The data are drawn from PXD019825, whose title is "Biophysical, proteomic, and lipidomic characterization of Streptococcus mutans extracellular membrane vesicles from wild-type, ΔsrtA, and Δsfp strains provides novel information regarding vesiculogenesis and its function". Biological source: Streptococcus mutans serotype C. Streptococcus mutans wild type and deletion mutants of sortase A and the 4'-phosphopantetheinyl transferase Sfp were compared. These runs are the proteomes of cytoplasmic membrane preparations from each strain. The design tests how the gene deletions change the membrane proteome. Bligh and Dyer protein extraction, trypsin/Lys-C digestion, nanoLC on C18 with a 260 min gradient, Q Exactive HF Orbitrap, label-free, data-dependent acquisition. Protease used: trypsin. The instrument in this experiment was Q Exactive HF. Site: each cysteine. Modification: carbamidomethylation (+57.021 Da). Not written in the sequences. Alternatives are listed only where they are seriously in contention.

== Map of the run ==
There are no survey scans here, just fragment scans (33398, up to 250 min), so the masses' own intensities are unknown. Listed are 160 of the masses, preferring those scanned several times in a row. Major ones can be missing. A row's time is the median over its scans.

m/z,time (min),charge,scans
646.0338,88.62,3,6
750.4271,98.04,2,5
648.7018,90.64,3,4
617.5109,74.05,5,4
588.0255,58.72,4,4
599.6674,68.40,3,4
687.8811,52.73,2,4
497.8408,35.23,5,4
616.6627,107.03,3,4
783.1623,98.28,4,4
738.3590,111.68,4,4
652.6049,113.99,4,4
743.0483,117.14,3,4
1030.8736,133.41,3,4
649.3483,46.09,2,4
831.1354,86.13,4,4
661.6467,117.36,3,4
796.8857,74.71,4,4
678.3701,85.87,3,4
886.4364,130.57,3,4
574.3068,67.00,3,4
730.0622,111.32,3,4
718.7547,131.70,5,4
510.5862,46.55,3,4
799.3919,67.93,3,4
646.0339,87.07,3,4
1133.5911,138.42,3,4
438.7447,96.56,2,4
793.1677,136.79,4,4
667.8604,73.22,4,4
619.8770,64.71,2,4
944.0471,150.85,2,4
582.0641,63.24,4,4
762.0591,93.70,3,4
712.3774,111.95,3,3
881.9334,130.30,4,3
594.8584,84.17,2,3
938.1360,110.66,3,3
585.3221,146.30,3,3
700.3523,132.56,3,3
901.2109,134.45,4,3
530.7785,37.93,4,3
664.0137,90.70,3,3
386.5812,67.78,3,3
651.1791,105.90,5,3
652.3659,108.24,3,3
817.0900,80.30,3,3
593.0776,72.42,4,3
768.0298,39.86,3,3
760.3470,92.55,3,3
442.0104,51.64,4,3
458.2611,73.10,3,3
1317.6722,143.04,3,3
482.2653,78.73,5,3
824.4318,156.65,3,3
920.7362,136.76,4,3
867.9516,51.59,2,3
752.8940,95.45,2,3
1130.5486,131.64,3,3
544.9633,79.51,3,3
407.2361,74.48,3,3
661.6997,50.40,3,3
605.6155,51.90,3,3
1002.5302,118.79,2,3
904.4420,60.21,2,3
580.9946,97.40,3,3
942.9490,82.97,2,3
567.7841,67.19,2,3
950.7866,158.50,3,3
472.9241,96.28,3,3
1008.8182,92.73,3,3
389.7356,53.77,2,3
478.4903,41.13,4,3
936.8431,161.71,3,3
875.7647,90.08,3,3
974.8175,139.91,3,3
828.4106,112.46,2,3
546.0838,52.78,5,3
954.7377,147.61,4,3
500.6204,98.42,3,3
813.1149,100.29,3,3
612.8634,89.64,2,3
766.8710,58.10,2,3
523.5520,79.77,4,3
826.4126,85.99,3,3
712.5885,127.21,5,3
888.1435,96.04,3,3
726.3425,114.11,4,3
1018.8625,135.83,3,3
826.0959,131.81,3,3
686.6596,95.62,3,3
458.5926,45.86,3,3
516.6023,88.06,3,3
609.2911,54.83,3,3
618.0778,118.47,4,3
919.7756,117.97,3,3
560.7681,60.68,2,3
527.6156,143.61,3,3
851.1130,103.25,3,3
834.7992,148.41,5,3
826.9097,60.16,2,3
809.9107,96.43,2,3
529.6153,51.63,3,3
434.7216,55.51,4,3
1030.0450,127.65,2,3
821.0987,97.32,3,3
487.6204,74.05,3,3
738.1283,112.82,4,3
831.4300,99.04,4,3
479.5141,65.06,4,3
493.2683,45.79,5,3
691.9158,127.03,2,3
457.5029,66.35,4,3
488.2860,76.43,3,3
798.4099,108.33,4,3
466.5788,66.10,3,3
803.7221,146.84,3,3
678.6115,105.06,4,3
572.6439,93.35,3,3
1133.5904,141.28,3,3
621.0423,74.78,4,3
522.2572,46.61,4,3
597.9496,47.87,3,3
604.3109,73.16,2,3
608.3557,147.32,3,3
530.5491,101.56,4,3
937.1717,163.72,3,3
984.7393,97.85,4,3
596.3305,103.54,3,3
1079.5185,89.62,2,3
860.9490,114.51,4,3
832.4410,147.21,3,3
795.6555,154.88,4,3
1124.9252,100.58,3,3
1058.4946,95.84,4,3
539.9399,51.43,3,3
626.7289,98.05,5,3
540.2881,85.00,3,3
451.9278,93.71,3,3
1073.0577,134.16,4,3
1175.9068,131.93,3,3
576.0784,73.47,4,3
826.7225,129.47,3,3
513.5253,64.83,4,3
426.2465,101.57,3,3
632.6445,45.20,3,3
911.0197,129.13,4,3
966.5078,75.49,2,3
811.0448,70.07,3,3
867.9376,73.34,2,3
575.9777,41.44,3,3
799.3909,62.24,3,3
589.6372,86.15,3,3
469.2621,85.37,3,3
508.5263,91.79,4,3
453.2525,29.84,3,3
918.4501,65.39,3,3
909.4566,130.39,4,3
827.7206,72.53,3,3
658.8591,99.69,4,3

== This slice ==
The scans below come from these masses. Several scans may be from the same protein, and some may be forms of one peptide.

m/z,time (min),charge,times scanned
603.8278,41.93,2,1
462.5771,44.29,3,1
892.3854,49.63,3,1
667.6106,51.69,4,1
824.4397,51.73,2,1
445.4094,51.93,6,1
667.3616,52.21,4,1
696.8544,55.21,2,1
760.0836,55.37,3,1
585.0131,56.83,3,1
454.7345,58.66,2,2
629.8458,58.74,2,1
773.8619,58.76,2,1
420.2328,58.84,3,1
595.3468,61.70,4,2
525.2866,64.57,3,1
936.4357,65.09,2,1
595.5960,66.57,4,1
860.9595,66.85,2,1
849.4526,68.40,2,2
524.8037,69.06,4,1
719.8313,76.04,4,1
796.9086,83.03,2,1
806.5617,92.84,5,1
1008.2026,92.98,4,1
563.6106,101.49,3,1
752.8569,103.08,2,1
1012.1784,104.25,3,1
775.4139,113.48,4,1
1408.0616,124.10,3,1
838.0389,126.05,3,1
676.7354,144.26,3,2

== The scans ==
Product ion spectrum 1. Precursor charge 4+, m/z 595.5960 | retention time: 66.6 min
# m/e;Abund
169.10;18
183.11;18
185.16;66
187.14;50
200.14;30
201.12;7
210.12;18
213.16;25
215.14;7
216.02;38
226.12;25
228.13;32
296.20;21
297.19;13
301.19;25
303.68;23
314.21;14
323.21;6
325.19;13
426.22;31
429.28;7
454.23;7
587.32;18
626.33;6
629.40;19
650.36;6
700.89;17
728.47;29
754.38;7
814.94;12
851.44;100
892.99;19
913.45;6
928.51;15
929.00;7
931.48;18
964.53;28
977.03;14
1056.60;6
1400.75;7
Peak identities:
| m/z | ion |
|---|---|
| 185.16 | a2 |
| 213.16 | b2 |
| 226.12 | PAG internal |
| 228.13 | AGV internal |
| 296.20 | b3-18 |
| 301.19 | y3 |
| 314.21 | b3 |
| 325.19 | PAGV internal |
| 429.28 | y4 |
| 454.23 | PAGVE internal |
| 629.40 | y6 |
| 650.36 | y12^2+ |
| 700.89 | y13^2+ |
| 728.47 | y7 |
| 814.94 | y15^2+ |
| 892.99 | y17^2+ |
| 928.51 | y18^2+ |
| 977.03 | y19^2+ |
| 1056.60 | y10 |
| 1400.75 | y13 |
Sequence: VITLPAGVEVTN[Deamidated]KDNVVTVKGPK [probable]
From: Large ribosomal subunit protein uL6 (rplF, Q8DS28)

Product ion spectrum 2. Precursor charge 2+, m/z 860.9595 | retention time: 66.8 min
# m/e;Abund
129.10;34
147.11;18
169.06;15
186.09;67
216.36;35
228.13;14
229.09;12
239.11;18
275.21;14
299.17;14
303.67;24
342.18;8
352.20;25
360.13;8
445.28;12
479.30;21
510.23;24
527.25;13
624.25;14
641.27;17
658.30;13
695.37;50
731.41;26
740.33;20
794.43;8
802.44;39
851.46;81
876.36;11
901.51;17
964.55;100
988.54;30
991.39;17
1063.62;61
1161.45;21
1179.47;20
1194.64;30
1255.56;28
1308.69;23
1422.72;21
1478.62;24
Peak identities:
| m/z | ion |
|---|---|
| 129.10 | y1-18 |
| 147.11 | y1 |
| 169.06 | b2-17 |
| 186.09 | b2 |
| 228.13 | NL internal |
| 229.09 | NN internal |
| 275.21 | y2 |
| 299.17 | b3 |
| 342.18 | NLN internal |
| 360.13 | NNM internal |
| 479.30 | y4 |
| 510.23 | b5-17 |
| 527.25 | b5 |
| 641.27 | b6-17 |
| 658.30 | b6 |
| 695.37 | y6 |
| 740.33 | b7-17 |
| 794.43 | y7 |
| 851.46 | y8 |
| 964.55 | y9 |
| 1063.62 | y10 |
| 1194.64 | y11 |
| 1308.69 | y12 |
| 1422.72 | y13 |
Sequence: ANLNNMVIGVSEGFKK [secure]
From: Large ribosomal subunit protein uL6 (rplF, Q8DS28)

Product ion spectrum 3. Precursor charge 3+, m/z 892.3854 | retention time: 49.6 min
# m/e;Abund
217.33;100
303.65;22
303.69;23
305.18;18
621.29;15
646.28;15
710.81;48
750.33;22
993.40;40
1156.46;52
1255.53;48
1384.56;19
Peak identities:
| m/z | ion |
|---|---|
| 305.18 | y3 |
| 621.29 | y6 |
| 646.28 | b11^2+ |
| 710.81 | b12^2+ |
| 750.33 | y7 |
| 993.40 | y9 |
| 1156.46 | y10 |
| 1255.53 | y11 |
| 1384.56 | y12 |
Sequence: GAENWMHSHQIEVYNEENSDSAK [probable]
From: Glutamate synthase large subunit (gltB, A0AAX1K0V6)

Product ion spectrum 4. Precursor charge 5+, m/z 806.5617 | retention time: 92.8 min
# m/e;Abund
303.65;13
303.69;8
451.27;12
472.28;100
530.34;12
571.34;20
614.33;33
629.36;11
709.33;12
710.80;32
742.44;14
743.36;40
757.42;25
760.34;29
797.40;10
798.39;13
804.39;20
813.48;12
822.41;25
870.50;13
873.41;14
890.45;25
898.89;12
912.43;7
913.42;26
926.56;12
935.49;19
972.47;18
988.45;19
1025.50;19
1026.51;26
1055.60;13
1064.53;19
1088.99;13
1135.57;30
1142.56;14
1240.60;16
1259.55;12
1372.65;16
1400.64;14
Peak identities:
| m/z | ion |
|---|---|
| 451.27 | y3 |
| 614.33 | y4 |
| 710.80 | b12^2+ |
| 743.36 | y5 |
| 760.34 | b13^2+ |
| 898.89 | b15^2+ |
| 913.42 | y22^3+ |
| 1259.55 | y9 |
| 1372.65 | y10 |
Sequence: GAENWMHSHQIEVYNEENSDSAKLENCLEYLYR [probable]
From: Glutamate synthase large subunit (gltB, A0AAX1K0V6)
Likely co-fragmented peptide: AIKTTNLALEYSDQLWVPVEK (3+, m/z 806.77): y4 472.28, y5 571.34, b6 629.36, b7 742.44, y6 757.42, b8 813.48, y7 870.50, b9 926.56, b10 1055.60

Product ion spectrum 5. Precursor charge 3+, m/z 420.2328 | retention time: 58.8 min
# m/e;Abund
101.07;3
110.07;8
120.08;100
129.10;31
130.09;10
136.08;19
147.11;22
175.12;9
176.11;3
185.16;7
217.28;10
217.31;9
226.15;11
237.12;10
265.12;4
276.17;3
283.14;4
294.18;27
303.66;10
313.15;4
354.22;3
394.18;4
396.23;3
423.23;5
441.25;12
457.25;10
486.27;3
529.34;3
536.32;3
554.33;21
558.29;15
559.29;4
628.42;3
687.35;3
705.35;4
Peak identities:
| m/z | ion |
|---|---|
| 101.07 | immonium Q |
| 120.08 | immonium F |
| 129.10 | y1-18 |
| 130.09 | y1-17 |
| 136.08 | immonium Y |
| 147.11 | y1 |
| 226.15 | b2 |
| 237.12 | TY-28 internal |
| 265.12 | TY internal |
| 276.17 | y2-18 |
| 294.18 | y2 |
| 313.15 | PQS internal |
| 423.23 | b4-18 |
| 441.25 | b4 |
| 457.25 | y3 |
| 536.32 | b5-18 |
| 554.33 | b5 |
| 558.29 | y4 |
| 687.35 | y5-18 |
| 705.35 | y5 |
Sequence: KPQSLFTYFK [secure]
From: Glutamate synthase large subunit (gltB, A0AAX1K0V6)

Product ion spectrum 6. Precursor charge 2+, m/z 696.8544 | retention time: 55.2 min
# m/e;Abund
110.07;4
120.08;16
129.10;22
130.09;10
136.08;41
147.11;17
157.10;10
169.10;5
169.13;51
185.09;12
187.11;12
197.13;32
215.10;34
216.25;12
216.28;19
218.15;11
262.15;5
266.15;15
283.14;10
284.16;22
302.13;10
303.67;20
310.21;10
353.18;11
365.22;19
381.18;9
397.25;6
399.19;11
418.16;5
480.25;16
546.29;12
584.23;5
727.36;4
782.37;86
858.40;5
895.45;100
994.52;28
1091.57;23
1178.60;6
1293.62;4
Peak identities:
| m/z | ion |
|---|---|
| 120.08 | immonium F |
| 129.10 | y1-18 |
| 130.09 | y1-17 |
| 147.11 | y1 |
| 157.10 | SP-28 internal |
| 169.13 | PV-28 internal |
| 185.09 | SP internal |
| 187.11 | a2 |
| 197.13 | PV internal |
| 215.10 | b2 |
| 218.15 | y2 |
| 266.15 | SPV-18 internal |
| 284.16 | SPV internal |
| 302.13 | b3 |
| 310.21 | PVL internal |
| 365.22 | y3 |
| 381.18 | b4-18 |
| 397.25 | SPVL internal |
| 399.19 | b4 |
| 418.16 | SSQD internal |
| 480.25 | y4 |
| 546.29 | y10^2+ |
| 782.37 | y7 |
| 895.45 | y8 |
| 994.52 | y9 |
| 1091.57 | y10 |
| 1178.60 | y11 |
| 1293.62 | y12 |
Sequence: VDSPVLSSQDFAK [secure]
From: Glutamate synthase large subunit (gltB, A0AAX1K0V6)

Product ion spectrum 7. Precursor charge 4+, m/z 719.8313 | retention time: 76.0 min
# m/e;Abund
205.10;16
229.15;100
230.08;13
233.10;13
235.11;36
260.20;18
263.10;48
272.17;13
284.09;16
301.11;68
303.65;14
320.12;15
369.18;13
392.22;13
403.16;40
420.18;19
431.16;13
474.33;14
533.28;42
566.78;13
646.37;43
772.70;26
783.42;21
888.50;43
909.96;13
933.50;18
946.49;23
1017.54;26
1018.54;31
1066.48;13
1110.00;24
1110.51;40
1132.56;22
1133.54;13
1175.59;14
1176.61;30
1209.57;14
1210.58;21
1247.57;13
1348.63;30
Peak identities:
| m/z | ion |
|---|---|
| 272.17 | y2 |
| 284.09 | b3-17 |
| 301.11 | b3 |
| 392.22 | y6^2+ |
| 431.16 | b4-17 |
| 533.28 | y4 |
| 566.78 | y9^2+ |
| 646.37 | y5 |
| 772.70 | y20^3+ |
| 783.42 | y6 |
| 946.49 | y7 |
| 1066.48 | y18^2+ |
| 1110.00 | y19^2+ |
| 1110.51 | y19^2+ M+1 |
| 1132.56 | y9 |
| 1247.57 | y10 |
| 1348.63 | y11 |
Sequence: ANDFLPSGGSYQYKTDGEYHLFNPR [probable]
From: Glutamate synthase large subunit (gltB, A0AAX1K0V6)

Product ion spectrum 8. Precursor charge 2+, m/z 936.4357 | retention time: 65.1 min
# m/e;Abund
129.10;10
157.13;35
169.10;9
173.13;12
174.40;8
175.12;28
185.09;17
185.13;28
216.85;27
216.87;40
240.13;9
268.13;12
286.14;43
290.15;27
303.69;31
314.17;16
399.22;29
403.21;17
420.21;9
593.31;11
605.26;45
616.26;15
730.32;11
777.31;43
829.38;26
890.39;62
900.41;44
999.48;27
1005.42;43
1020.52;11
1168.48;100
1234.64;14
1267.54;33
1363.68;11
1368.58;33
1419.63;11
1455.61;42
Peak identities:
| m/z | ion |
|---|---|
| 175.12 | y1 |
| 185.09 | b2-18 |
| 286.14 | b3-18 |
| 399.22 | b4-18 |
| 403.21 | y3 |
| 605.26 | y5 |
| 777.31 | y7 |
| 890.39 | y8 |
| 1005.42 | y9 |
| 1168.48 | y10 |
| 1267.54 | y11 |
| 1368.58 | y12 |
| 1455.61 | y13 |
Sequence: TTTLSTVYDLGDSDNNR [secure]
From: Glutamate synthase large subunit (gltB, A0AAX1K0V6)

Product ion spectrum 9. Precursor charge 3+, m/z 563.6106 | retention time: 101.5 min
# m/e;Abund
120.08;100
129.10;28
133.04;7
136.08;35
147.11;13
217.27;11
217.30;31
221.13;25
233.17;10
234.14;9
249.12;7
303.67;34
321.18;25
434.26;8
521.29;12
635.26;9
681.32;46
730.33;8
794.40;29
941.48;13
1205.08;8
Peak identities:
| m/z | ion |
|---|---|
| 120.08 | immonium F |
| 129.10 | y1-18 |
| 133.04 | immonium C(cam) |
| 147.11 | y1 |
| 221.13 | a2 |
| 234.14 | y2 |
| 249.12 | b2 |
| 321.18 | y3 |
| 434.26 | y4 |
| 521.29 | y5 |
| 635.26 | b6 |
| 681.32 | y6 |
| 730.33 | b7-18 |
| 794.40 | y7 |
Sequence: TFAADELFICSLSSK [secure]
From: Glutamate synthase large subunit (gltB, A0AAX1K0V6)

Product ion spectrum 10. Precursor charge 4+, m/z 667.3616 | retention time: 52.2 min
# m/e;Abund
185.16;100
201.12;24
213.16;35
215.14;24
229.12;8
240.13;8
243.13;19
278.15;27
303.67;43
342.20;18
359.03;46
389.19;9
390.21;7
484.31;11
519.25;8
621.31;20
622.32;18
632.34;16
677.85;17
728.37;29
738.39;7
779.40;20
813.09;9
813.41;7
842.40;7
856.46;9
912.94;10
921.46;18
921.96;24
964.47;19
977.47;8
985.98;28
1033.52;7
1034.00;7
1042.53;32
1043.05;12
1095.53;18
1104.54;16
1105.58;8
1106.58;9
Peak identities:
| m/z | ion |
|---|---|
| 185.16 | a2 |
| 201.12 | VT internal |
| 213.16 | b2 |
| 215.14 | TL internal |
| 229.12 | EV internal |
| 243.13 | IE internal |
| 278.15 | y2 |
| 342.20 | b3 |
| 389.19 | y3-18 |
| 484.31 | IEIK internal |
| 621.31 | y10^2+ |
| 622.32 | y5 |
| 677.85 | y11^2+ |
| 728.37 | y12^2+ |
| 856.46 | y22^3+ |
| 912.94 | y16-17^2+ |
| 921.46 | y16^2+ |
| 921.96 | y16^2+ M+1 |
| 977.47 | y17-17^2+ |
| 985.98 | y17^2+ |
| 1033.52 | y18-18^2+ |
| 1034.00 | y18-17^2+ |
| 1042.53 | y18^2+ |
| 1104.54 | y9 |
| 1106.58 | y19^2+ |
Sequence: VIEIKIEGTEVTLHRPNDSKEMK [secure]
From: Large ribosomal subunit protein uL6 (rplF, Q8DS28)

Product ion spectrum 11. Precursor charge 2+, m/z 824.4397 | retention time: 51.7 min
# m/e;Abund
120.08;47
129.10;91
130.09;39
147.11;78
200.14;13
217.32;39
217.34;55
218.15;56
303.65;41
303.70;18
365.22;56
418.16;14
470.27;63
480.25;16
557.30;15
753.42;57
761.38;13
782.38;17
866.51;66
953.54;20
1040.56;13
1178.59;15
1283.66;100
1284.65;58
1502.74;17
Compared with scan 6, this peptide measures about 255.17 Da heavier. The peaks in common include that scan's y1, y2, y3, y4, y7 and y11. Moved by the same mass: scan 6's b2 to 470.27 (b4 here), b3 to 557.30 (b5 here).
Peak identities:
| m/z | ion |
|---|---|
| 120.08 | immonium F |
| 129.10 | y1-18 |
| 130.09 | y1-17 |
| 147.11 | y1 |
| 200.14 | y2-18 |
| 218.15 | y2 |
| 365.22 | y3 |
| 418.16 | SSQD internal |
| 470.27 | b4 |
| 480.25 | y4 |
| 557.30 | b5 |
| 753.42 | b7 |
| 782.38 | y7 |
| 866.51 | b8 |
| 953.54 | b9 |
| 1040.56 | b10 |
| 1178.59 | y11 |
| 1283.66 | b12 |
Sequence: VRVDSPVLSSQDFAK [secure]
From: Glutamate synthase large subunit (gltB, A0AAX1K0V6)

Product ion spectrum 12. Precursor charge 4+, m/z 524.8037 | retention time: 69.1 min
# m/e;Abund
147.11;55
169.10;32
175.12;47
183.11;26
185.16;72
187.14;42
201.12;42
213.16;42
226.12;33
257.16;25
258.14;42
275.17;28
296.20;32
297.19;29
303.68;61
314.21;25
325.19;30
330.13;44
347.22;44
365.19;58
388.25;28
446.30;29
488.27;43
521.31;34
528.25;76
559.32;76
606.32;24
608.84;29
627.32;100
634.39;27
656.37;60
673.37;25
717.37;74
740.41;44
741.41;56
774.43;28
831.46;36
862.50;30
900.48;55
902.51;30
Relative to scan 1, this peptide measures about 283.17 Da lighter. The peaks in common include that scan's b2 and b3. Shifted by that mass, divided by the ion's charge: that scan's y13^2+ to 559.32 (y10^2+ here), y15^2+ to 673.37 (y12^2+ here).
Peak identities:
| m/z | ion |
|---|---|
| 147.11 | y1 |
| 185.16 | a2 |
| 213.16 | b2 |
| 226.12 | PAG internal |
| 296.20 | b3-18 |
| 314.21 | b3 |
| 325.19 | PAGV internal |
| 347.22 | y3 |
| 446.30 | y4 |
| 559.32 | y10^2+ |
| 608.84 | y11^2+ |
| 634.39 | b7-18 |
| 673.37 | y12^2+ |
| 774.43 | y7 |
| 862.50 | b9-18 |
Sequence: VITLPAGVEVTNKDNVVTVK [probable]
From: Large ribosomal subunit protein uL6 (rplF, Q8DS28)
Likely co-fragmented peptide: NIHYVIIDDVIQK (3+, m/z 523.96): y2 275.17, b3 365.19, y3 388.25, b4 528.25, b5 627.32, y6 717.37, b6 740.41

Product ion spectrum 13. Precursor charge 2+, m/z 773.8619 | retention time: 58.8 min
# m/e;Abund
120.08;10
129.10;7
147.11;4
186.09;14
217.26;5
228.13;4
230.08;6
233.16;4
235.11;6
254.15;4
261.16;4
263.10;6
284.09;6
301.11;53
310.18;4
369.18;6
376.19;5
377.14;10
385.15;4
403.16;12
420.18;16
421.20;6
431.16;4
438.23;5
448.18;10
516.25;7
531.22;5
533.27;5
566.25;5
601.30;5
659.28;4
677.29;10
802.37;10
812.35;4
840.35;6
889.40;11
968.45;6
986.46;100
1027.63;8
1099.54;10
Peak identities:
| m/z | ion |
|---|---|
| 120.08 | immonium F |
| 129.10 | y1-18 |
| 147.11 | y1 |
| 186.09 | b2 |
| 230.08 | ND internal |
| 233.16 | FL-28 internal |
| 235.11 | DF-28 internal |
| 261.16 | FL internal |
| 263.10 | DF internal |
| 284.09 | b3-17 |
| 301.11 | b3 |
| 310.18 | y2 |
| 376.19 | DFL internal |
| 377.14 | NDF internal |
| 420.18 | a4 |
| 431.16 | b4-17 |
| 438.23 | y3 |
| 448.18 | b4 |
| 601.30 | y4 |
| 802.37 | b8 |
| 889.40 | y8 |
| 968.45 | y9-18 |
| 986.46 | y9 |
| 1099.54 | y10 |
Sequence: ANDFLPSGGSYQYK [secure]
From: Glutamate synthase large subunit (gltB, A0AAX1K0V6)

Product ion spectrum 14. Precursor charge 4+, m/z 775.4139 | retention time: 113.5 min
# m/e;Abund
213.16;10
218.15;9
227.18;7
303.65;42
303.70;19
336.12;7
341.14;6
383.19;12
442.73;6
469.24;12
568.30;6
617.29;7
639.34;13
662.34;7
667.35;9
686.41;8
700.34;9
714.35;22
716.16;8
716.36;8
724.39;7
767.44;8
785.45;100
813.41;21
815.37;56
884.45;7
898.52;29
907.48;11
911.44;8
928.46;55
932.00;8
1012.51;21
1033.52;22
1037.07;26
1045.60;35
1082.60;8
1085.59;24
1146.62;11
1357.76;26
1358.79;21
Peak identities:
| m/z | ion |
|---|---|
| 218.15 | y2 |
| 336.12 | GDY internal |
| 341.14 | PQD internal |
| 383.19 | PLGD internal |
| 469.24 | PQDK internal |
| 568.30 | PQDKV internal |
| 617.29 | PLGDYA internal |
| 639.34 | PQDKVA internal |
| 700.34 | b6 |
| 767.44 | y7-18 |
| 785.45 | y7 |
| 815.37 | b7 |
| 898.52 | y8 |
| 911.44 | b8-17 |
| 928.46 | b8 |
| 932.00 | y17^2+ |
| 1037.07 | y19^2+ |
| 1045.60 | y9 |
| 1085.59 | y20^2+ |
Sequence: AKEEEIDLPPLGDYAVAQLFLPQDKVAK via the M+1 peak [probable]
From: Glutamate synthase large subunit (gltB, A0AAX1K0V6)

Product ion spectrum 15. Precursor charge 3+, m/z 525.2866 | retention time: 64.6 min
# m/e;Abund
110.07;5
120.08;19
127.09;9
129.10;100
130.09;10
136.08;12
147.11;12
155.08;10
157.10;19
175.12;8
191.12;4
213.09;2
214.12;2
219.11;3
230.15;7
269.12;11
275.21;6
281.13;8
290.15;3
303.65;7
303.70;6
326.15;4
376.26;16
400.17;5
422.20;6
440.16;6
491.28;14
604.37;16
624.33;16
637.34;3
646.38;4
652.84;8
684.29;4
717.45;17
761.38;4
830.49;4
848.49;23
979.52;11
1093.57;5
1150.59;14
Peak identities:
| m/z | ion |
|---|---|
| 127.09 | GP-28 internal |
| 129.10 | a2 |
| 130.09 | y1-17 |
| 147.11 | y1 |
| 155.08 | GP internal |
| 157.10 | b2 |
| 230.15 | TK internal |
| 269.12 | PGN internal |
| 275.21 | y2 |
| 326.15 | GPGN internal |
| 376.26 | y3 |
| 400.17 | PGNM internal |
| 491.28 | y4 |
| 604.37 | y5 |
| 624.33 | y11^2+ |
| 652.84 | y12^2+ |
| 717.45 | y6 |
| 848.49 | y7 |
| 979.52 | y8 |
| 1093.57 | y9 |
| 1150.59 | y10 |
Sequence: GVLGPGNMMLIDTKK [secure]
From: Glutamate synthase large subunit (gltB, A0AAX1K0V6)

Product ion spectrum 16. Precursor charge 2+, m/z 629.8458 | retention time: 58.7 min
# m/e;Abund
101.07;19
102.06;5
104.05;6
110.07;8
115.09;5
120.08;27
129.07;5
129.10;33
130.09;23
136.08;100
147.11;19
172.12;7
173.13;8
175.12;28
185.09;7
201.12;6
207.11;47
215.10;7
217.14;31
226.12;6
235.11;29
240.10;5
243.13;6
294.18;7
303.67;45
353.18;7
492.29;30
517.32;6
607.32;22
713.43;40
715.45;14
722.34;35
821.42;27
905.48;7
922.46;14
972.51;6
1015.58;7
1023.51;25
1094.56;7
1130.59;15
Peak identities:
| m/z | ion |
|---|---|
| 101.07 | immonium Q |
| 120.08 | immonium F |
| 129.10 | y1-18 |
| 130.09 | y1-17 |
| 136.08 | immonium Y |
| 147.11 | y1 |
| 294.18 | y2 |
| 353.18 | y5^2+ |
| 905.48 | y7 |
| 1094.56 | b9-18 |
| 1130.59 | y9 |
Sequence: KPQSLFTYFK [secure]
From: Glutamate synthase large subunit (gltB, A0AAX1K0V6)

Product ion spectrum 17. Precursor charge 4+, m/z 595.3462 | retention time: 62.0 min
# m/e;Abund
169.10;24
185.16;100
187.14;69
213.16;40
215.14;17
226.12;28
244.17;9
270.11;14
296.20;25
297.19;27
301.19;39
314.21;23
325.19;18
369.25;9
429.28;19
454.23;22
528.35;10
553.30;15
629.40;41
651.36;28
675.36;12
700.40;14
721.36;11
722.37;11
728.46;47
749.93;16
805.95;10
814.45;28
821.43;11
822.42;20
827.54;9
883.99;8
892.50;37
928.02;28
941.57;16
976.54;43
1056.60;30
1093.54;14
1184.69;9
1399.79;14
Relative to scan 1, the neutral mass is about 1.00 Da lighter. The peaks in common include that scan's b2, b3, y3, y4, y6, y7 and y10. Moved by the same mass, divided by the ion's charge: that scan's y13^2+ to 700.40, y15^2+ to 814.45, y17^2+ to 892.50, y18^2+ to 928.02, y19^2+ to 976.54.
Peak identities:
| m/z | ion |
|---|---|
| 169.10 | PA internal |
| 185.16 | a2 |
| 187.14 | IT-28 internal |
| 213.16 | b2 |
| 215.14 | IT internal |
| 226.12 | PAG internal |
| 244.17 | y2 |
| 296.20 | b3-18 |
| 301.19 | y3 |
| 314.21 | b3 |
| 325.19 | PAGV internal |
| 429.28 | y4 |
| 454.23 | PAGVE internal |
| 528.35 | y5 |
| 553.30 | PAGVEV internal |
| 629.40 | y6 |
| 651.36 | y19^3+ |
| 700.40 | y13^2+ |
| 728.46 | y7 |
| 749.93 | y14^2+ |
| 805.95 | y15-17^2+ |
| 814.45 | y15^2+ |
| 827.54 | y8 |
| 883.99 | y17-17^2+ |
| 892.50 | y17^2+ |
| 928.02 | y18^2+ |
| 941.57 | y9 |
| 976.54 | y19^2+ |
| 1056.60 | y10 |
| 1184.69 | y11 |
| 1399.79 | y13 |
Sequence: VITLPAGVEVTNKDNVVTVKGPK [secure]
From: Large ribosomal subunit protein uL6 (rplF, Q8DS28)

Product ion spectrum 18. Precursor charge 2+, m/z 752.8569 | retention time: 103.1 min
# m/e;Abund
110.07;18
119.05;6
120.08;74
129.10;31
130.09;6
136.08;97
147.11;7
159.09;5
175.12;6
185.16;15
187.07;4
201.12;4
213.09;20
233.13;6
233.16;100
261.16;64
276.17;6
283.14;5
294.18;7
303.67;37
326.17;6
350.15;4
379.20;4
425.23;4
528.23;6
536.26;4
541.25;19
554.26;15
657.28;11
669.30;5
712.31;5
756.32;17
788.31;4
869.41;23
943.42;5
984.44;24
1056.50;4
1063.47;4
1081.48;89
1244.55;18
Peak identities:
| m/z | ion |
|---|---|
| 120.08 | immonium F |
| 129.10 | y1-18 |
| 130.09 | y1-17 |
| 136.08 | immonium Y |
| 147.11 | y1 |
| 201.12 | LS internal |
| 213.09 | PD internal |
| 233.16 | a2 |
| 261.16 | b2 |
| 276.17 | y2-18 |
| 294.18 | y2 |
| 326.17 | PDL internal |
| 425.23 | y3 |
| 528.23 | PDLSD internal |
| 536.26 | y4-18 |
| 541.25 | y9^2+ |
| 554.26 | y4 |
| 657.28 | PDLSDE internal |
| 669.30 | y5 |
| 756.32 | y6 |
| 869.41 | y7 |
| 984.44 | y8 |
| 1063.47 | y9-18 |
| 1081.48 | y9 |
| 1244.55 | y10 |
Sequence: LFYPDLSDEMFK [secure]
From: Glutamate synthase large subunit (gltB, A0AAX1K0V6)

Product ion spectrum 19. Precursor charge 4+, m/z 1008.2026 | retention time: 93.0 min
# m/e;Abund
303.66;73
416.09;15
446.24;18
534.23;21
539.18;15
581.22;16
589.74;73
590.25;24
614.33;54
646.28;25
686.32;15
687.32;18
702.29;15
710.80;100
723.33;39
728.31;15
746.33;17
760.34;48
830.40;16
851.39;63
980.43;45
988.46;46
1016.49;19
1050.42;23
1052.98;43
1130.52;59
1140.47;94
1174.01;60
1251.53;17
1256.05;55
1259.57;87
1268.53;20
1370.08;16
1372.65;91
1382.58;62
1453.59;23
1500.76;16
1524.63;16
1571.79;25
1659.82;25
Against scan 4, this peptide measures about 1.01 Da heavier. The peaks in common include that scan's b12^2+, b13^2+, y4, y9 and y10.
Peak identities:
| m/z | ion |
|---|---|
| 581.22 | b10-17^2+ |
| 589.74 | b10^2+ |
| 614.33 | y4 |
| 646.28 | b11^2+ |
| 702.29 | b12-17^2+ |
| 710.80 | b12^2+ |
| 760.34 | b13^2+ |
| 988.46 | y16^2+ |
| 1016.49 | y7 |
| 1050.42 | b9 |
| 1052.98 | y17^2+ |
| 1130.52 | y8 |
| 1256.05 | y20^2+ |
| 1259.57 | y9 |
| 1372.65 | y10 |
| 1500.76 | y11 |
| 1571.79 | y12 |
Sequence: GAENWMHSHQIEVYNEEN[Deamidated]SDSAKLENCLEYLYR [favoured]; alternatively GAENWMHSHQIEVYNEENSDSAKLENCLEYLYR via the M+1 peak [outside chance]
From: Glutamate synthase large subunit (gltB, A0AAX1K0V6)

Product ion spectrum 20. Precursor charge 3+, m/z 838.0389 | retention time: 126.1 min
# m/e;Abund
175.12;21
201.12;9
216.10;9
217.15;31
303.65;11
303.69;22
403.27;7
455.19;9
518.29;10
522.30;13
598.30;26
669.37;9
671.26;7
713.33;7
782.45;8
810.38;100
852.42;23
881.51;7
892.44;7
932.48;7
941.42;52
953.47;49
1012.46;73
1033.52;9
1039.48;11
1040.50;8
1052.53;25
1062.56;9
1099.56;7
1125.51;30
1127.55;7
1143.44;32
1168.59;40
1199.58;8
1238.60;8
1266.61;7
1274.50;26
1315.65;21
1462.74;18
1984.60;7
Peak identities:
| m/z | ion |
|---|---|
| 175.12 | y1 |
| 216.10 | b3 |
| 455.19 | b6-18 |
| 598.30 | y4 |
| 713.33 | y5 |
| 810.38 | y6 |
| 941.42 | y7 |
| 1012.46 | y8 |
| 1274.50 | b15 |
Sequence: GGTGAEPDTGDGAGMLLAMPDEFFR [probable]
From: Glutamate synthase large subunit (gltB, A0AAX1K0V6)
Likely co-fragmented peptide: LGDRVQLVGDDFFVTNTDYLAR (3+, m/z 838.76): y4 522.30, b7 782.45, y7 852.42, y8 953.47, b13 1462.74

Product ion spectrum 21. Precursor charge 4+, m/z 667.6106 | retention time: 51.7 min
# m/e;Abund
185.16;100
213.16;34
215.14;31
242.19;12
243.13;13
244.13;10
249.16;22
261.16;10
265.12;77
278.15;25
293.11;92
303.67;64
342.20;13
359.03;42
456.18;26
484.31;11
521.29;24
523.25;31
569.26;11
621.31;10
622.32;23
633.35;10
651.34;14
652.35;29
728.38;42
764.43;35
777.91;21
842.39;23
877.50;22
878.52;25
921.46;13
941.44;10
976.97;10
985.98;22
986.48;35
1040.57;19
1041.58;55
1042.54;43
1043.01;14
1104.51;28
Peak identities:
| m/z | ion |
|---|---|
| 185.16 | a2 |
| 213.16 | b2 |
| 278.15 | y2 |
| 342.20 | b3 |
| 484.31 | IEIK internal |
| 621.31 | y10^2+ |
| 622.32 | y5 |
| 728.38 | y12^2+ |
| 777.91 | y13^2+ |
| 921.46 | y16^2+ |
| 976.97 | y17-18^2+ |
| 985.98 | y17^2+ |
| 986.48 | y17^2+ M+1 |
| 1042.54 | y18^2+ |
Sequence: VIEIKIEGTEVTLHRPNDSKEMK via the M+1 peak [probable]
From: Large ribosomal subunit protein uL6 (rplF, Q8DS28)

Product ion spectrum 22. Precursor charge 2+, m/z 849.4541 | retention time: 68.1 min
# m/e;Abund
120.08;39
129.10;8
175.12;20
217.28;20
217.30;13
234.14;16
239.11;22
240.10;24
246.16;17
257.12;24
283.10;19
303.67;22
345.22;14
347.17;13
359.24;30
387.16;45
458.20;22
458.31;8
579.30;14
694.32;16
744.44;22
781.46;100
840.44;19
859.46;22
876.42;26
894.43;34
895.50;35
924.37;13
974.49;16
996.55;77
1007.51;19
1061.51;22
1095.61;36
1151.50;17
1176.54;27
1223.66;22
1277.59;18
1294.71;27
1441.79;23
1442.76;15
Peak identities:
| m/z | ion |
|---|---|
| 120.08 | immonium F |
| 175.12 | y1 |
| 239.11 | b2-18 |
| 240.10 | b2-17 |
| 257.12 | b2 |
| 347.17 | QFA internal |
| 359.24 | y3 |
| 387.16 | b3-17 |
| 458.20 | b4-17 |
| 781.46 | y7 |
| 840.44 | p-18^2+ |
| 895.50 | y8 |
| 996.55 | y9 |
| 1095.61 | y10 |
| 1223.66 | y11 |
| 1294.71 | y12 |
| 1441.79 | y13 |
Sequence: QQFAQVTNPPIDAIR [secure]
From: Glutamate synthase large subunit (gltB, A0AAX1K0V6)

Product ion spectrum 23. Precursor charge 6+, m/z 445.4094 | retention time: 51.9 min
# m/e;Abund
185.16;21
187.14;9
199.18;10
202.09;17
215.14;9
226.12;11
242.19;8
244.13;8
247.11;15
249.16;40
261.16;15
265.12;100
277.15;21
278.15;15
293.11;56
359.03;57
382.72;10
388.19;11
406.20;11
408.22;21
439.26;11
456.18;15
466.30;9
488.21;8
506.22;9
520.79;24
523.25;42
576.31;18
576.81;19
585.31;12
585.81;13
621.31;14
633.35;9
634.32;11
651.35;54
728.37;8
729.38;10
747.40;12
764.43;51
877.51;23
Peak identities:
| m/z | ion |
|---|---|
| 185.16 | a2 |
| 278.15 | y2 |
| 621.31 | y10^2+ |
| 728.37 | y12^2+ |
Sequence: VIEIKIEGTEVTLHRPNDSKEMK via the M+1 peak [uncertain]
From: Large ribosomal subunit protein uL6 (rplF, Q8DS28), if the peptide is right

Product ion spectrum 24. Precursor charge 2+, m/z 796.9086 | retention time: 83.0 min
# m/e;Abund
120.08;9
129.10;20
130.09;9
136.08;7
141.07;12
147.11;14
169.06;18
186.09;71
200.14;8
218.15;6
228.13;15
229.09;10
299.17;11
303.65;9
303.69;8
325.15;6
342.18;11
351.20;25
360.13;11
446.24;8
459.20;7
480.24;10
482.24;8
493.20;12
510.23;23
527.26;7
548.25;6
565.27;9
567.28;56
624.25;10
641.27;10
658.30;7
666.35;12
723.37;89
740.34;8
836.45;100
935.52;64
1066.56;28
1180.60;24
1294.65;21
Compared with scan 2, the neutral mass is about 128.10 Da lighter. The peaks in common include scan 2's b2, b3, b5, b6 and y1. Moved by the same mass: scan 2's y4 to 351.20 (y3 here), y6 to 567.28 (y5 here), y8 to 723.37 (y7 here), y9 to 836.45 (y8 here), y10 to 935.52 (y9 here).
Peak identities:
| m/z | ion |
|---|---|
| 120.08 | immonium F |
| 129.10 | y1-18 |
| 130.09 | y1-17 |
| 147.11 | y1 |
| 169.06 | b2-17 |
| 186.09 | b2 |
| 200.14 | NL-28 internal |
| 228.13 | NL internal |
| 229.09 | NN internal |
| 299.17 | b3 |
| 342.18 | NLN internal |
| 351.20 | y3 |
| 360.13 | NNM internal |
| 459.20 | NNMV internal |
| 480.24 | y4 |
| 510.23 | b5-17 |
| 527.26 | b5 |
| 567.28 | y5 |
| 641.27 | b6-17 |
| 658.30 | b6 |
| 666.35 | y6 |
| 723.37 | y7 |
| 740.34 | b7-17 |
| 836.45 | y8 |
| 935.52 | y9 |
| 1066.56 | y10 |
| 1180.60 | y11 |
| 1294.65 | y12 |
Sequence: ANLNNMVIGVSEGFK [secure]
From: Large ribosomal subunit protein uL6 (rplF, Q8DS28)

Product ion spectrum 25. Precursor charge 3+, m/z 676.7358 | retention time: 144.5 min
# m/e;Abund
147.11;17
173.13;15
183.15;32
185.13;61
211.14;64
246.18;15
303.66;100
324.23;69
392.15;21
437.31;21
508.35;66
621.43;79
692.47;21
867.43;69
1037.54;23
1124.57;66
Peak identities:
| m/z | ion |
|---|---|
| 147.11 | y1 |
| 173.13 | y3^2+ |
| 183.15 | IP-28 internal |
| 185.13 | b2 |
| 211.14 | IP internal |
| 246.18 | y2 |
| 324.23 | IPI internal |
| 392.15 | NNY internal |
| 437.31 | IPIL internal |
| 508.35 | b5 |
| 621.43 | b6 |
| 867.43 | y7 |
| 1037.54 | y9 |
| 1124.57 | y10 |
Sequence: IAIPILLAVSGLNNYMVVK [secure]
From: Glutamate synthase large subunit (gltB, A0AAX1K0V6)

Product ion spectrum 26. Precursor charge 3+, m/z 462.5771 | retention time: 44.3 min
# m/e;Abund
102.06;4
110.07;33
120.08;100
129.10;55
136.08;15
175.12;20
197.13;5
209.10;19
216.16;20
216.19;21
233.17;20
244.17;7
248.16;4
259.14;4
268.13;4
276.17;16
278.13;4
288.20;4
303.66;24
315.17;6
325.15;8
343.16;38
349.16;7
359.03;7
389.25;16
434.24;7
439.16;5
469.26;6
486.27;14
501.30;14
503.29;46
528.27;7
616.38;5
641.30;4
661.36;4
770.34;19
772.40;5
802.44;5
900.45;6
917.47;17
Peak identities:
| m/z | ion |
|---|---|
| 102.06 | immonium E |
| 110.07 | immonium H |
| 120.08 | immonium F |
| 175.12 | y1 |
| 209.10 | AH internal |
| 233.17 | a2 |
| 288.20 | y2 |
| 389.25 | y3 |
| 439.16 | HN[Deamidated]GE internal |
| 469.26 | b4 |
| 486.27 | y4-17 |
| 503.29 | y4 |
| 616.38 | y5 |
| 641.30 | b6 |
| 770.34 | b7 |
| 802.44 | y7 |
| 900.45 | y8-17 |
| 917.47 | y8 |
Sequence: FLAHN[Deamidated]GEINTLR [secure]
From: Glutamate synthase large subunit (gltB, A0AAX1K0V6)

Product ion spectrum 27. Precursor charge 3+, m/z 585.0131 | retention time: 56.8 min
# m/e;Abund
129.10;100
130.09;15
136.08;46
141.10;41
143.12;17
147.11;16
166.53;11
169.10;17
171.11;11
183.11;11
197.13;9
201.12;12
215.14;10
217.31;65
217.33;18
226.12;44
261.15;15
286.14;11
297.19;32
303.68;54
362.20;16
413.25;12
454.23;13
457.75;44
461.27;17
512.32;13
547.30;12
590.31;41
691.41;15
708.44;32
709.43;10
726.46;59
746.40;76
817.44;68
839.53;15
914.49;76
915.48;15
Peak identities:
| m/z | ion |
|---|---|
| 129.10 | y1-18 |
| 130.09 | y1-17 |
| 141.10 | PA-28 internal |
| 143.12 | a2 |
| 147.11 | y1 |
| 169.10 | PA internal |
| 171.11 | b2 |
| 183.11 | VT-18 internal |
| 197.13 | IT-18 internal |
| 201.12 | VT internal |
| 215.14 | IT internal |
| 226.12 | PAG internal |
| 261.15 | y2 |
| 286.14 | GVE internal |
| 362.20 | y3 |
| 413.25 | b4 |
| 454.23 | PAGVE internal |
| 457.75 | y9^2+ |
| 461.27 | y4 |
| 512.32 | b5 |
| 590.31 | y5 |
| 708.44 | b7-18 |
| 709.43 | b7-17 |
| 726.46 | b7 |
| 746.40 | y7 |
| 817.44 | y8 |
| 839.53 | b8 |
| 914.49 | y9 |
Sequence: IGNKVITLPAGVEVTNK [secure]
From: Large ribosomal subunit protein uL6 (rplF, Q8DS28)

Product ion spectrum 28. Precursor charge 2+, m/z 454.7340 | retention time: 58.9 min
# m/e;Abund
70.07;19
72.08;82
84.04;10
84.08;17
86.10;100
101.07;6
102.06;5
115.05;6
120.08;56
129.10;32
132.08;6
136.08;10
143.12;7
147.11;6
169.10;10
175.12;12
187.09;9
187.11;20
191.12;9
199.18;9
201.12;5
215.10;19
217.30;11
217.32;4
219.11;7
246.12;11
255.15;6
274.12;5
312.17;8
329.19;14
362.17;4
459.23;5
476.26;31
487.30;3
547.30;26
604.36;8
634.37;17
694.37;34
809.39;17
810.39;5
Peak identities:
| m/z | ion |
|---|---|
| 70.07 | immonium P |
| 72.08 | immonium V |
| 120.08 | immonium F |
| 175.12 | y1 |
| 187.11 | a2 |
| 191.12 | FA-28 internal |
| 215.10 | b2 |
| 219.11 | FA internal |
| 255.15 | y2-17 |
| 312.17 | y3-17 |
| 329.19 | y3 |
| 362.17 | b3 |
| 459.23 | y4-17 |
| 476.26 | y4 |
| 547.30 | y5 |
| 694.37 | y6 |
| 809.39 | y7 |
Sequence: VDFAFGPR [secure]
From: Glutamate synthase large subunit (gltB, A0AAX1K0V6)

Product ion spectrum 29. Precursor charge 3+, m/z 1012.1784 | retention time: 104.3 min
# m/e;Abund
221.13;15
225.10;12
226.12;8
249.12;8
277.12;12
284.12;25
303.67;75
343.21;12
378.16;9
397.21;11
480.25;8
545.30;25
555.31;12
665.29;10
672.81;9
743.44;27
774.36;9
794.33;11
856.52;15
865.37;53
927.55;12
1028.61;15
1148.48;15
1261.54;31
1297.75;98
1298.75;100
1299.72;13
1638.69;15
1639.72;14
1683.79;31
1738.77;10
Peak identities:
| m/z | ion |
|---|---|
| 221.13 | TF-28 internal |
| 225.10 | b2 |
| 249.12 | TF internal |
| 277.12 | FE internal |
| 284.12 | PEG internal |
| 397.21 | VEAP internal |
| 545.30 | y5 |
| 555.31 | PTATAI internal |
| 665.29 | b6 |
| 672.81 | b13-18^2+ |
| 743.44 | y7 |
| 794.33 | b7 |
| 856.52 | y8 |
| 865.37 | b8 |
| 927.55 | y9 |
| 1028.61 | y10 |
| 1148.48 | b11 |
| 1297.75 | y13 |
| 1298.75 | y13 M+1 |
Sequence: SHPDEVEAPEGITFEVPTATAIVVNGINK [probable]
From: Large ribosomal subunit protein uL6 (rplF, Q8DS28)

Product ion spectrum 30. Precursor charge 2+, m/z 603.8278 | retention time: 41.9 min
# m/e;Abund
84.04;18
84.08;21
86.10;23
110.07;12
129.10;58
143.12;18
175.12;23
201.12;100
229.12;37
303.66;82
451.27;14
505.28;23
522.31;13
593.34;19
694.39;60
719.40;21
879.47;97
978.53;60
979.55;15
Peak identities:
| m/z | ion |
|---|---|
| 84.04 | immonium E-18 |
| 86.10 | immonium L/I |
| 175.12 | y1 |
| 201.12 | a2 |
| 229.12 | b2 |
| 451.27 | y3 |
| 505.28 | y4-17 |
| 522.31 | y4 |
| 593.34 | y5 |
| 694.39 | y6 |
| 879.47 | y8 |
| 978.53 | y9 |
Sequence: EVVGQTAAYIR [secure]
From: Large ribosomal subunit protein uL6 (rplF, Q8DS28)

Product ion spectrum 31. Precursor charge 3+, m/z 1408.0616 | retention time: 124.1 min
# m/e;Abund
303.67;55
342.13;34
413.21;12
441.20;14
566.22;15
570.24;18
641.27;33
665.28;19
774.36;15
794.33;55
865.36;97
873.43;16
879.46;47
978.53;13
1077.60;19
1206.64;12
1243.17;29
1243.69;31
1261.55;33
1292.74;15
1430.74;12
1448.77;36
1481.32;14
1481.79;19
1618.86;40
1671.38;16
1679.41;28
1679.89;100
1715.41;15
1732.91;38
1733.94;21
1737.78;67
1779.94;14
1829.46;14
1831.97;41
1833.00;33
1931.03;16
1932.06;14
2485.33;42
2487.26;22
Relative to scan 29, the neutral mass is about 1187.65 Da heavier. Recurring here: that scan's b6, b7 and b8.
Peak identities:
| m/z | ion |
|---|---|
| 441.20 | PDEV internal |
| 566.22 | b5 |
| 570.24 | PDEVE internal |
| 641.27 | PDEVEA internal |
| 665.28 | b6 |
| 794.33 | b7 |
| 865.36 | b8 |
| 879.46 | y8 |
| 978.53 | y9 |
| 1077.60 | y10 |
| 1206.64 | y11 |
| 1243.17 | y24^2+ |
| 1261.55 | b12 |
| 1292.74 | y25^2+ |
| 1430.74 | y13-18 |
| 1448.77 | y13 |
| 1481.32 | y28^2+ |
| 1618.86 | y15 |
| 1679.41 | y32^2+ |
| 1732.91 | y16 |
| 1737.78 | b16 |
| 1831.97 | y17 |
| 1931.03 | y18 |
| 2485.33 | y24 |
Sequence: SHPDEVEAPEGITFEVPTATAIVVNGINKEVVGQTAAYIR [probable]
From: Large ribosomal subunit protein uL6 (rplF, Q8DS28)

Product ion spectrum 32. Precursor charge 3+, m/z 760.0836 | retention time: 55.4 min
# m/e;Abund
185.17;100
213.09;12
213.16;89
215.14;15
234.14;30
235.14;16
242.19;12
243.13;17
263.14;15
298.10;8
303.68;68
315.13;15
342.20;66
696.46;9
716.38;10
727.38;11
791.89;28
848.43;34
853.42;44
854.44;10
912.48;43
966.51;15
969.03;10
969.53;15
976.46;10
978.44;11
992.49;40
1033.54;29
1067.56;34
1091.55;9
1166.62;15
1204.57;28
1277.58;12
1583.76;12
Compared with scan 10, this peptide measures about 388.19 Da lighter. Recurring here: that scan's b2 and b3. Shifted by that mass, divided by the ion's charge: scan 10's y16^2+ to 727.38 (y13^2+ here), y17^2+ to 791.89 (y14^2+ here), y18^2+ to 848.43 (y15^2+ here), y19^2+ to 912.48 (y16^2+ here).
Peak identities:
| m/z | ion |
|---|---|
| 185.17 | a2 |
| 213.16 | b2 |
| 215.14 | TL internal |
| 234.14 | y2 |
| 242.19 | IK internal |
| 243.13 | IE internal |
| 342.20 | b3 |
| 696.46 | b6 |
| 716.38 | y6 |
| 727.38 | y13^2+ |
| 791.89 | y14^2+ |
| 848.43 | y15^2+ |
| 853.42 | y7 |
| 912.48 | y16^2+ |
| 966.51 | y8 |
| 969.03 | y17^2+ |
| 969.53 | y17^2+ M+1 |
| 1033.54 | y18^2+ |
| 1067.56 | y9 |
| 1166.62 | y10 |
Sequence: VIEIKIEGTEVTLHRPNDSK [secure]
From: Large ribosomal subunit protein uL6 (rplF, Q8DS28)

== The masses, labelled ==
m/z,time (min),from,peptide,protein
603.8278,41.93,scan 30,EVVGQTAAYIR,rplF
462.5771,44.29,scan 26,FLAHN[Deamidated]GEINTLR,gltB
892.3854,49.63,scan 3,GAENWMHSHQIEVYNEENSDSAK,gltB
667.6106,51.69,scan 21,VIEIKIEGTEVTLHRPNDSKEMK via the M+1 peak,rplF
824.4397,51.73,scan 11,VRVDSPVLSSQDFAK,gltB
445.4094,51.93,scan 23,VIEIKIEGTEVTLHRPNDSKEMK via the M+1 peak (uncertain),"rplF, if the peptide is right"
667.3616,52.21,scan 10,VIEIKIEGTEVTLHRPNDSKEMK,rplF
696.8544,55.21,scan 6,VDSPVLSSQDFAK,gltB
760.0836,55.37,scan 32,VIEIKIEGTEVTLHRPNDSK,rplF
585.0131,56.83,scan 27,IGNKVITLPAGVEVTNK,rplF
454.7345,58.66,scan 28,VDFAFGPR,gltB
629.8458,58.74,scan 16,KPQSLFTYFK,gltB
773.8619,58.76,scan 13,ANDFLPSGGSYQYK,gltB
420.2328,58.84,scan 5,KPQSLFTYFK,gltB
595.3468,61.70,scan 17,VITLPAGVEVTNKDNVVTVKGPK,rplF
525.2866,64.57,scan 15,GVLGPGNMMLIDTKK,gltB
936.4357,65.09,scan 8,TTTLSTVYDLGDSDNNR,gltB
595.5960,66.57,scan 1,VITLPAGVEVTN[Deamidated]KDNVVTVKGPK,rplF
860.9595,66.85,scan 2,ANLNNMVIGVSEGFKK,rplF
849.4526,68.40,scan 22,QQFAQVTNPPIDAIR,gltB
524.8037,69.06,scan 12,VITLPAGVEVTNKDNVVTVK,rplF
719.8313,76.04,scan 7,ANDFLPSGGSYQYKTDGEYHLFNPR,gltB
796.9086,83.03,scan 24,ANLNNMVIGVSEGFK,rplF
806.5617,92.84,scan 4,GAENWMHSHQIEVYNEENSDSAKLENCLEYLYR,gltB
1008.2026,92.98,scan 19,GAENWMHSHQIEVYNEEN[Deamidated]SDSAKLENCLEYLYR (uncertain),gltB
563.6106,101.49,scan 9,TFAADELFICSLSSK,gltB
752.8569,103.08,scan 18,LFYPDLSDEMFK,gltB
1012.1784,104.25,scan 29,SHPDEVEAPEGITFEVPTATAIVVNGINK,rplF
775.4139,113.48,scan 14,AKEEEIDLPPLGDYAVAQLFLPQDKVAK via the M+1 peak,gltB
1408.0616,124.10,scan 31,SHPDEVEAPEGITFEVPTATAIVVNGINKEVVGQTAAYIR,rplF
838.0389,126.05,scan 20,GGTGAEPDTGDGAGMLLAMPDEFFR,gltB
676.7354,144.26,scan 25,IAIPILLAVSGLNNYMVVK,gltB

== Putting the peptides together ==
- Scans 1, 2, 10, 12, 17, 21, 24, 27, 29, 30, 31 and 32: 10 peptides of Large ribosomal subunit protein uL6 (rplF, Q8DS28). These scans cover residues 4-30, 40-62, 70-85 and 110-149 of its 178 residues. Scan 23 may belong here too.
- Scans 3, 4, 5, 6, 7, 8, 9, 11, 13, 14, 15, 16, 18, 19, 20, 22, 25, 26 and 28: 17 peptides of Glutamate synthase large subunit (gltB, A0AAX1K0V6). These scans cover residues 54-78, 81-108, 181-195, 210-221, 247-291, 388-402, 491-515, 543-557, 568-584, 619-637 and 757-789 of its 1505 residues.